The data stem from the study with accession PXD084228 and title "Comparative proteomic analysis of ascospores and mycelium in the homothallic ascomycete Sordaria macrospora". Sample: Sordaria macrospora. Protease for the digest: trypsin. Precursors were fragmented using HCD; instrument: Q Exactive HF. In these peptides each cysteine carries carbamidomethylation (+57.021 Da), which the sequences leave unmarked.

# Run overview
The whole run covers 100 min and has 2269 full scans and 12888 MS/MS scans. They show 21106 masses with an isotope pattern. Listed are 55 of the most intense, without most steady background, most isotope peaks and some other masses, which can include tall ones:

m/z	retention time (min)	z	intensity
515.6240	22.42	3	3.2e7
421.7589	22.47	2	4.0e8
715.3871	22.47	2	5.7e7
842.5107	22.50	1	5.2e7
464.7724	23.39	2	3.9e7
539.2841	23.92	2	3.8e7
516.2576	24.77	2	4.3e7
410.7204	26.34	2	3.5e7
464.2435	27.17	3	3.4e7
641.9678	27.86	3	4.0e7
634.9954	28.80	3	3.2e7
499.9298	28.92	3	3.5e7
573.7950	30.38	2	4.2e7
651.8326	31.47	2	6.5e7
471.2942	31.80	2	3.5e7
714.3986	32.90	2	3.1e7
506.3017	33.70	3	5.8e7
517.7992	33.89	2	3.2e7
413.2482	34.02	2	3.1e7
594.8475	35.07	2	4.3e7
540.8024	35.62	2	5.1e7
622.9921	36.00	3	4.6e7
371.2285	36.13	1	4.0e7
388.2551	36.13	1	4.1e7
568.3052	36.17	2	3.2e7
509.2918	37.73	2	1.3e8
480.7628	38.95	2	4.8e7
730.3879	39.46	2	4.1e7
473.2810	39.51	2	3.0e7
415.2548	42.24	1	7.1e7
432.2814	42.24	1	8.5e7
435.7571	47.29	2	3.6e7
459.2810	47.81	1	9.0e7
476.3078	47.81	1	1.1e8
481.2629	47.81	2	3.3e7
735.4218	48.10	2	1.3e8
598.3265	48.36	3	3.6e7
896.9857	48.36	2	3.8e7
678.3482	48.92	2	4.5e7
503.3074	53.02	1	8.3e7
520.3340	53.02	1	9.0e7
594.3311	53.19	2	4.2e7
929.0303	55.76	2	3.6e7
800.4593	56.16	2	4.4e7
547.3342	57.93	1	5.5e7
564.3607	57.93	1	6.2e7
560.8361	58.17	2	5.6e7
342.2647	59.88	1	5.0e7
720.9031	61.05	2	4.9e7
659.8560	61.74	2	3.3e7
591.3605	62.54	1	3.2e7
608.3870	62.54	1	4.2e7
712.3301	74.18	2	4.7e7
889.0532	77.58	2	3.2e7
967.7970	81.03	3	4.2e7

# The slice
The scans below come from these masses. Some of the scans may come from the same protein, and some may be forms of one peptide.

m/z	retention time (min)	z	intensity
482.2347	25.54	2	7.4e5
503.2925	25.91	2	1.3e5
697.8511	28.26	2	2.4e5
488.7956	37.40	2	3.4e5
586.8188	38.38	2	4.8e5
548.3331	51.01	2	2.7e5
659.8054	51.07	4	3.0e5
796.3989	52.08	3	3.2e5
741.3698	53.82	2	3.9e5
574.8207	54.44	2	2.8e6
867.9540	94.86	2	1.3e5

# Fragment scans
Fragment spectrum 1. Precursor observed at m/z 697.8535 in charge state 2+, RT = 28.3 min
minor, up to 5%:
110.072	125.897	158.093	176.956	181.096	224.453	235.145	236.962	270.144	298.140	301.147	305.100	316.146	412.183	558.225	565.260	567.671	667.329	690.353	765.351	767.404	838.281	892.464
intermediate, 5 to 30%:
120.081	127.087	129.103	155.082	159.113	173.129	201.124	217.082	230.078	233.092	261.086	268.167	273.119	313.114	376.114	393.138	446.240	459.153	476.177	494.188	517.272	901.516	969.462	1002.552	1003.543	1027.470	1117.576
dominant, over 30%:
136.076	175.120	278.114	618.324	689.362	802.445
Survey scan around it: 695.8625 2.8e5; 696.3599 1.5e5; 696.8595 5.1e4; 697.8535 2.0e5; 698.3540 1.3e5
Possible identities:
#1 YNDTVIATAGVDR (0.99)
Source protein: Peroxin-7 (SMACR_00888, A0A8S8ZPW1)
Labelled peaks: y1 at 175.12, y4 at 446.24, y5 at 517.27, y6 at 618.32, y7 at 689.36, y8 at 802.45, y9 at 901.52, y10 at 1002.55, y11 at 1117.58, b2 at 278.11, b3 at 393.14, b4 at 494.19, y1-NH3 at 158.09, y2-NH3 at 273.12, y6-NH3++ at 301.15, b2-NH3 at 261.09, b3-NH3 at 376.11, b4-H2O at 476.18, internal TV-CO at 173.13, internal TV at 201.12, internal DT at 217.08, internal ND at 230.08, immonium Y at 136.08

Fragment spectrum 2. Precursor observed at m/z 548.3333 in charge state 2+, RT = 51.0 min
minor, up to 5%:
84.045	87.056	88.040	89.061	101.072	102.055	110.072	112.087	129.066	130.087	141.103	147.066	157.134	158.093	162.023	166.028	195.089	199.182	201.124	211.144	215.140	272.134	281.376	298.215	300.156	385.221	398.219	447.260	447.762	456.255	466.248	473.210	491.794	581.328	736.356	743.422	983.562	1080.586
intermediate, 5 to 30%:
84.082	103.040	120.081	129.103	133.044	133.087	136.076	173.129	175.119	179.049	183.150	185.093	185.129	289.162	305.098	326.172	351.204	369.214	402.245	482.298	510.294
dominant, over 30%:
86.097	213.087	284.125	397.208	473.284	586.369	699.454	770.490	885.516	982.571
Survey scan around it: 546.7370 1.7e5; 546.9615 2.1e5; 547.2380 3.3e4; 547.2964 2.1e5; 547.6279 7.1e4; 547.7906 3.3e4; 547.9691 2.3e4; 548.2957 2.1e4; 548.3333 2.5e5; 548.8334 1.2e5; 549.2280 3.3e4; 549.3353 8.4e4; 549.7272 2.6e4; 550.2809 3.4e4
Possible identities:
#1 IPDALIALGGR (0.99)
Source protein: Enoyl reductase (ER) domain-containing protein (SMACR_01624, A0A8S9A326)
Labelled peaks: y1 at 175.12, y3 at 289.16, y4 at 402.25, y5 at 473.28, y6 at 586.37, y7 at 699.45, y8 at 770.49, y9 at 885.52, y10 at 982.57, y10++ at 491.79, b2 at 211.14, b3 at 326.17, b4 at 397.21, b5 at 510.29, y1-NH3 at 158.09, y3-NH3 at 272.13, y4-NH3 at 385.22, y5-NH3 at 456.26, a2 at 183.15, a4 at 369.21, a5 at 482.30, internal AL-CO at 157.13, internal PD-CO at 185.09, internal AL at 185.13, internal PD at 213.09, internal PDA at 284.13, internal ALI at 298.22, internal DAL at 300.16, internal PDALIA at 581.33, immonium L/I at 86.10, immonium D at 88.04, immonium R-NH3 at 112.09

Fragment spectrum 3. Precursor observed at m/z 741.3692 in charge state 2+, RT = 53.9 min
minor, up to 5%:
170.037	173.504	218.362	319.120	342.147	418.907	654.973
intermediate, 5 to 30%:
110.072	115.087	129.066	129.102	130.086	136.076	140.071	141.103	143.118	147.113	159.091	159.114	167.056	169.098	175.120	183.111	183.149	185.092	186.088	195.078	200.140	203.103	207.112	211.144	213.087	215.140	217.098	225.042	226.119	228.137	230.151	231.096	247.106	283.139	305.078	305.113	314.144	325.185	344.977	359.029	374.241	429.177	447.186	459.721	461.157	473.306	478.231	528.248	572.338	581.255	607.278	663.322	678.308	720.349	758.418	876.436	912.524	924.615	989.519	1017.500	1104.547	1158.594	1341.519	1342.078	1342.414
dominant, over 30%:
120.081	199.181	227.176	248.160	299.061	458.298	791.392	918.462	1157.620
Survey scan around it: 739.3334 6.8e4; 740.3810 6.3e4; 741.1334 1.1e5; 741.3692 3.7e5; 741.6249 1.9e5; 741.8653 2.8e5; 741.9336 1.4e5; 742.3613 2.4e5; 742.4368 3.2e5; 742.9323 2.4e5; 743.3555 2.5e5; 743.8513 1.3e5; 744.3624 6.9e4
Possible identities:
#1 ETFSVCWNPITK (0.90)
Source protein: Peroxin-7 (SMACR_00888, A0A8S8ZPW1)
Labelled peaks: y1 at 147.11, y2 at 248.16, y4 at 458.30, y5 at 572.34, y6 at 758.42, y7 at 918.46, y7++ at 459.72, y8 at 1017.50, y9 at 1104.55, b2 at 231.10, y1-H2O at 129.10, y1-NH3 at 130.09, y2-H2O at 230.15, b2-H2O at 213.09, b4-H2O at 447.19, a2 at 203.10, internal NPI at 325.19, internal CWN at 461.16, immonium F at 120.08, immonium W at 159.09

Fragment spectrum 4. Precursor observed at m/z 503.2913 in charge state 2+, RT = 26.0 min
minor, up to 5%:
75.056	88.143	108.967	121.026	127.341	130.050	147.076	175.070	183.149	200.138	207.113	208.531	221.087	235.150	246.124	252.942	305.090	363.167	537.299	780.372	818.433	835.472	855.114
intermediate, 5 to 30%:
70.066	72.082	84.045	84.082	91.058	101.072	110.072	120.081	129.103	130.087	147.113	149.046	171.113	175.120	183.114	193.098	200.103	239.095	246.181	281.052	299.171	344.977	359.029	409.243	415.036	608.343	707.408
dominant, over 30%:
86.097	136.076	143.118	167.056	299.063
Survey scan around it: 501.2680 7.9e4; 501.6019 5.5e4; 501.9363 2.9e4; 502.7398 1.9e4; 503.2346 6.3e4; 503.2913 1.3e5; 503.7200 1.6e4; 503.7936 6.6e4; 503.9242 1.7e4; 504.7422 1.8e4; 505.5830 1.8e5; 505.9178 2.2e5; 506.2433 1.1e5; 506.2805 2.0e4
Possible identities:
#1 GIQVAQYVK (0.99)
Source protein: Enoyl reductase (ER) domain-containing protein (SMACR_01624, A0A8S9A326)
Labelled peaks: y1 at 147.11, y2 at 246.18, y3 at 409.24, y4 at 537.30, y5 at 608.34, y6 at 707.41, y7 at 835.47, b2 at 171.11, b3 at 299.17, y1-H2O at 129.10, y1-NH3 at 130.09, y7-NH3 at 818.43, a2 at 143.12, internal AQY at 363.17, immonium V at 72.08, immonium Q-NH3 at 84.05, immonium K-NH3 at 84.08, immonium L/I at 86.10, immonium Q at 101.07, immonium Y at 136.08

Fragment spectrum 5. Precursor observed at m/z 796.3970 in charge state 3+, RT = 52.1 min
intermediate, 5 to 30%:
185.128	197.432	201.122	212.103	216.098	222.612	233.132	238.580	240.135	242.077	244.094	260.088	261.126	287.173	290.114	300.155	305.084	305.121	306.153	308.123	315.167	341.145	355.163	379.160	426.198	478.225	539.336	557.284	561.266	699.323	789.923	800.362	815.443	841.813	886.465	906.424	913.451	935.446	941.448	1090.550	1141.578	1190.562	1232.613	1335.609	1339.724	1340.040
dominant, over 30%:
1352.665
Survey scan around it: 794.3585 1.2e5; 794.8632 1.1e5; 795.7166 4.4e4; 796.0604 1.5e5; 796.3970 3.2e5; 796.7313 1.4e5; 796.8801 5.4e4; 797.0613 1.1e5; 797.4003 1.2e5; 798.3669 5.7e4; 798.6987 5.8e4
Possible identities:
#1 LADGSIYSGAVPNEVLTHDWNK isolated at M+1 (0.90)
Source protein: Peroxin-7 (SMACR_00888, A0A8S8ZPW1)
Labelled peaks: y5 at 699.32, y6 at 800.36, y7 at 913.45, y9 at 1141.58, y11 at 1352.67, b2 at 185.13, b3 at 300.16, b6 at 557.28, b10 at 935.45, y11-NH3 at 1335.61, y16-H2O++ at 906.42, b5-H2O at 426.20, internal SGA at 216.10, internal DGS-H2O at 242.08, internal ADG at 244.09, internal DGS at 260.09, internal YSG-H2O at 290.11, internal YSG at 308.12, internal SGAV at 315.17, internal PNE at 341.15, internal YSGA at 379.16

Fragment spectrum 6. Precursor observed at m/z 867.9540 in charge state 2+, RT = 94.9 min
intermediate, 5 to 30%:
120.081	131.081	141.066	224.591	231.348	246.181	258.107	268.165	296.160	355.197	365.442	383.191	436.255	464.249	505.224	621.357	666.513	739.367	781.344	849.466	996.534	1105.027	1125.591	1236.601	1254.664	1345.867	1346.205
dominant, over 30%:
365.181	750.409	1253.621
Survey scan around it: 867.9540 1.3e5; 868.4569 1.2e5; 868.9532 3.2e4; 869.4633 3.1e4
Possible identities:
#1 [Gln->pyro-Glu]-QLASVQEFVEEFVVK (0.99)
Source protein: Protein farnesyltransferase/geranylgeranyltransferase type-1 subunit alpha (SMACR_03092, A0A8S8ZDD7)
Labelled peaks: y2 at 246.18, y5 at 621.36, y6 at 750.41, y7 at 849.47, y8 at 996.53, y9 at 1125.59, y10 at 1253.62, b3 at 296.16, b4 at 383.19, b7 at 739.37, y10-NH3 at 1236.60, b4-H2O at 365.18, b5-H2O at 464.25, a3 at 268.17, a4 at 355.20, internal QE at 258.11, internal EFVE at 505.22, immonium F at 120.08

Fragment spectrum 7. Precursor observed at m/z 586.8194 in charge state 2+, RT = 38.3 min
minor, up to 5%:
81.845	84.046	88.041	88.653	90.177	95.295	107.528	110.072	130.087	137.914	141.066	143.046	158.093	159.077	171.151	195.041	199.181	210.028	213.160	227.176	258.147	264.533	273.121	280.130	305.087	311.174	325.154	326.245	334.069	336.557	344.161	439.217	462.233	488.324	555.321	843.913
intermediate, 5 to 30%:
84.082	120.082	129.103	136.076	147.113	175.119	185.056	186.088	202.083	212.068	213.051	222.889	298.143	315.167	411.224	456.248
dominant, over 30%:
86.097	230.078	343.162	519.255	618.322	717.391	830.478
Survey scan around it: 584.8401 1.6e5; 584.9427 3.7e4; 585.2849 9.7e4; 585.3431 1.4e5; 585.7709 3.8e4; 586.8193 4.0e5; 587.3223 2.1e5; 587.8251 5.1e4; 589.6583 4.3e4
Possible identities:
#1 DNLLVVGTADR (0.99)
Source protein: Poly(A)+ RNA export protein (SMACR_05598, A0A8S8ZHL0)
Labelled peaks: y1 at 175.12, y4 at 462.23, y5 at 519.26, y6 at 618.32, y7 at 717.39, y8 at 830.48, b2 at 230.08, b3 at 343.16, b4 at 456.25, b5 at 555.32, y1-NH3 at 158.09, y2-NH3 at 273.12, y3-NH3 at 344.16, b2-H2O at 212.07, b2-NH3 at 213.05, b3-H2O at 325.15, b4-NH3 at 439.22, a1 at 88.04, a2 at 202.08, a3 at 315.17, internal GT-H2O at 141.07, internal GT at 159.08, internal LL-CO at 199.18, internal LV at 213.16, internal LL at 227.18, internal VGT at 258.15, internal LLV at 326.25, immonium L/I at 86.10

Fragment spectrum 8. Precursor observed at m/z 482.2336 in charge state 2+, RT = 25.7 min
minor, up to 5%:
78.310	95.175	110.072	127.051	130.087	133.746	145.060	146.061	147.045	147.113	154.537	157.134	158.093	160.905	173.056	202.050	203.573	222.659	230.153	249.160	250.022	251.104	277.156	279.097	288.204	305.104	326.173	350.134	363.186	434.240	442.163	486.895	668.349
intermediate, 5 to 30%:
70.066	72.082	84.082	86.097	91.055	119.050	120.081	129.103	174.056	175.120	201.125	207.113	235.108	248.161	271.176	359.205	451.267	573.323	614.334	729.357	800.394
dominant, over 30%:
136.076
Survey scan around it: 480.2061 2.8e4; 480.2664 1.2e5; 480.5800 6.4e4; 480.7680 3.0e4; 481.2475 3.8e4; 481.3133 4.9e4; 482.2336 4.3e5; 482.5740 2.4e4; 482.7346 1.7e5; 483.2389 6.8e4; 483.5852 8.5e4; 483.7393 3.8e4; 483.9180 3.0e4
Possible identities:
#1 YADYYLR (0.99)
Source protein: protein disulfide-isomerase (SMACR_02589, A0A8S8ZYZ5)
Labelled peaks: y1 at 175.12, y2 at 288.20, y3 at 451.27, y4 at 614.33, y5 at 729.36, y6 at 800.39, b2 at 235.11, b3 at 350.13, y1-NH3 at 158.09, y2-NH3 at 271.18, y3-NH3 at 434.24, a2 at 207.11, internal YL-CO at 249.16, internal DY-CO at 251.10, internal YL at 277.16, internal DY at 279.10, internal DYY at 442.16, immonium L/I at 86.10, immonium Y at 136.08

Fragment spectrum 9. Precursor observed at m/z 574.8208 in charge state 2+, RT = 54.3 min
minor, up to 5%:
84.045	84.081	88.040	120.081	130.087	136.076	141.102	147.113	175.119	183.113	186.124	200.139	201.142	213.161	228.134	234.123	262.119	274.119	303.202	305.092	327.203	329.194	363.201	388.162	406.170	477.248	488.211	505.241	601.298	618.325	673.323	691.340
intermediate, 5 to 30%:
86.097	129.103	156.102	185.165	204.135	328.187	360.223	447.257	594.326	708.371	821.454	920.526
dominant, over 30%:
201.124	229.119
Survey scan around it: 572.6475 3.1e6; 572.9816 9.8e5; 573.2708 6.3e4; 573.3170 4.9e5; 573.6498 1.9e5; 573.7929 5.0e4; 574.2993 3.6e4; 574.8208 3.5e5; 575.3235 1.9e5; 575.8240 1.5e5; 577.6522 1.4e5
Possible identities:
#1 DIVLNFSGVGK (0.99)
Source protein: ATP synthase subunit gamma (SMACR_04615, A0A8S9A2K9)
Labelled peaks: y1 at 147.11, y2 at 204.14, y3 at 303.20, y4 at 360.22, y5 at 447.26, y6 at 594.33, y7 at 708.37, y8 at 821.45, y9 at 920.53, b2 at 229.12, b3 at 328.19, y1-H2O at 129.10, y1-NH3 at 130.09, y2-H2O at 186.12, y7-NH3 at 691.34, a1 at 88.04, a2 at 201.12, internal IV-CO at 185.17, internal LN-CO at 200.14, internal IV at 213.16, internal LN at 228.13, internal NF-CO at 234.12, internal NF at 262.12, internal VLN at 327.20, internal NFSG at 406.17, immonium K-NH3 at 84.08, immonium L/I at 86.10, immonium F at 120.08

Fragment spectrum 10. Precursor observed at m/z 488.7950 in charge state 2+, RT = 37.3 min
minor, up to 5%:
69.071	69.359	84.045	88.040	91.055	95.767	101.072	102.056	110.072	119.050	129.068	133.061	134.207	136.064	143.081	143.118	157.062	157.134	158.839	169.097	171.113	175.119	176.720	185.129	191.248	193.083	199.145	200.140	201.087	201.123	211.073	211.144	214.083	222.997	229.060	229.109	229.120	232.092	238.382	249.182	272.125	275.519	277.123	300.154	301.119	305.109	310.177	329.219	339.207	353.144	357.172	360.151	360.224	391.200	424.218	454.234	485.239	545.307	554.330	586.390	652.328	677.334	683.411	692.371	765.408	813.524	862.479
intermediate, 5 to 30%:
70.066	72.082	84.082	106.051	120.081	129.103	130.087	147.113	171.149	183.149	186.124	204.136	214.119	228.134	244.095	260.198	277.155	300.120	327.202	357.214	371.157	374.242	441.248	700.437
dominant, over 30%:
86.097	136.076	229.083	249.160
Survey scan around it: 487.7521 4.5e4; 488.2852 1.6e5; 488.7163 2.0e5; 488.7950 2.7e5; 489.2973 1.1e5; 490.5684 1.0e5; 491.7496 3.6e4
Possible identities:
#1 YINVINLK (0.99)
Source protein: Poly(A)+ RNA export protein (SMACR_05598, A0A8S8ZHL0)
Labelled peaks: y1 at 147.11, y2 at 260.20, y3 at 374.24, y5 at 586.39, y6 at 700.44, y7 at 813.52, b2 at 277.16, b3 at 391.20, y1-H2O at 129.10, y1-NH3 at 130.09, y3-NH3 at 357.21, y6-NH3 at 683.41, a2 at 249.16, internal NV-CO at 186.12, internal IN-CO at 200.14, internal NV at 214.12, internal IN at 228.13, internal INV at 327.20, internal NVIN at 441.25, immonium V at 72.08, immonium K-NH3 at 84.08, immonium L/I at 86.10, immonium Y at 136.08

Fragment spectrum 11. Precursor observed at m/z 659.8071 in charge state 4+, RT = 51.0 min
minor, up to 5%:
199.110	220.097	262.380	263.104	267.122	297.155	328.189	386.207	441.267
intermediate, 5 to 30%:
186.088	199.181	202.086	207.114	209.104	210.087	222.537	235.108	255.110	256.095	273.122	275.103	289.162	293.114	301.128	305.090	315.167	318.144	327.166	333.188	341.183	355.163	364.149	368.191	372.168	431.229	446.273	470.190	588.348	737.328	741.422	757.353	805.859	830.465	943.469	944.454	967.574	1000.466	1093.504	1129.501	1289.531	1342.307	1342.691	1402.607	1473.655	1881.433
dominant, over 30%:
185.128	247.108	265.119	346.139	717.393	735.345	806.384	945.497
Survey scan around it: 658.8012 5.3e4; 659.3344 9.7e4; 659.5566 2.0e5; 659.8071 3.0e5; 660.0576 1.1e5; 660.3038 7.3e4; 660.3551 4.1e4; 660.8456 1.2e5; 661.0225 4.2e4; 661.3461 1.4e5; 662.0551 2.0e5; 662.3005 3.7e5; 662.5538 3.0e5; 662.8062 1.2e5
Possible identities:
#1 EYALANSLYHALCEGHACEISAR isolated at M+1 (0.80)
#2 EYALAN[Deamidated]SLYHALCEGHACEISAR (0.20)
A deamidated peptide is hard to tell from a heavier isotope of the unmodified one.
Source protein: ATP synthase subunit gamma (SMACR_04615, A0A8S9A2K9)
Labelled peaks, taking the likeliest candidate: y3 at 333.19, y4 at 446.27, y6 at 735.35, y7 at 806.38, y9 at 1000.47, y10 at 1129.50, y11 at 1289.53, y12 at 1402.61, y13 at 1473.66, y13++ at 737.33, y14++ at 805.86, b2 at 293.11, b3 at 364.15, b2-H2O at 275.10, b3-H2O at 346.14, a2 at 265.12, internal AL at 185.13, internal AN at 186.09, internal YA-CO at 207.11, internal HA at 209.10, internal YA at 235.11, internal NSL-H2O at 297.16, internal YH at 301.13, internal NSL at 315.17, internal YHA at 372.17

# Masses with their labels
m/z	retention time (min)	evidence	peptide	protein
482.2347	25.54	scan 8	YADYYLR	protein disulfide-isomerase (A0A8S8ZYZ5)
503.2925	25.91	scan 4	GIQVAQYVK	Enoyl reductase (ER) domain-containing protein (A0A8S9A326)
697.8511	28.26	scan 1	YNDTVIATAGVDR	Peroxin-7 (A0A8S8ZPW1)
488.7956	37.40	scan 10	YINVINLK	Poly(A)+ RNA export protein (A0A8S8ZHL0)
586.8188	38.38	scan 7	DNLLVVGTADR	Poly(A)+ RNA export protein (A0A8S8ZHL0)
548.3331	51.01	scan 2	IPDALIALGGR	Enoyl reductase (ER) domain-containing protein (A0A8S9A326)
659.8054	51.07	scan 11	EYALANSLYHALCEGHACEISAR isolated at M+1 (uncertain)	ATP synthase subunit gamma (A0A8S9A2K9)
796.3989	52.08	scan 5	LADGSIYSGAVPNEVLTHDWNK isolated at M+1	Peroxin-7 (A0A8S8ZPW1)
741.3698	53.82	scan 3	ETFSVCWNPITK	Peroxin-7 (A0A8S8ZPW1)
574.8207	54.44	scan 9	DIVLNFSGVGK	ATP synthase subunit gamma (A0A8S9A2K9)
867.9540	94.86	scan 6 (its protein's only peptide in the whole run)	[Gln->pyro-Glu]-QLASVQEFVEEFVVK	Protein farnesyltransferase/geranylgeranyltransferase type-1 subunit alpha (A0A8S8ZDD7) (rests on one peptide)

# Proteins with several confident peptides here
- Scans 1, 3 and 5: 3 peptides of Peroxin-7 (SMACR_00888, A0A8S8ZPW1). These scans cover residues 108-119 and 207-241 of its 364 residues.
- Scans 2 and 4: 2 peptides of Enoyl reductase (ER) domain-containing protein (SMACR_01624, A0A8S9A326). These scans cover residues 3-11 and 308-318 of its 337 residues.
- Scans 7 and 10: 2 peptides of Poly(A)+ RNA export protein (SMACR_05598, A0A8S8ZHL0). These scans cover residues 172-190 of its 357 residues.
- Scans 9 and 11: 2 peptides of ATP synthase subunit gamma (SMACR_04615, A0A8S9A2K9). These scans cover residues 148-158 and 230-252 of its 299 residues.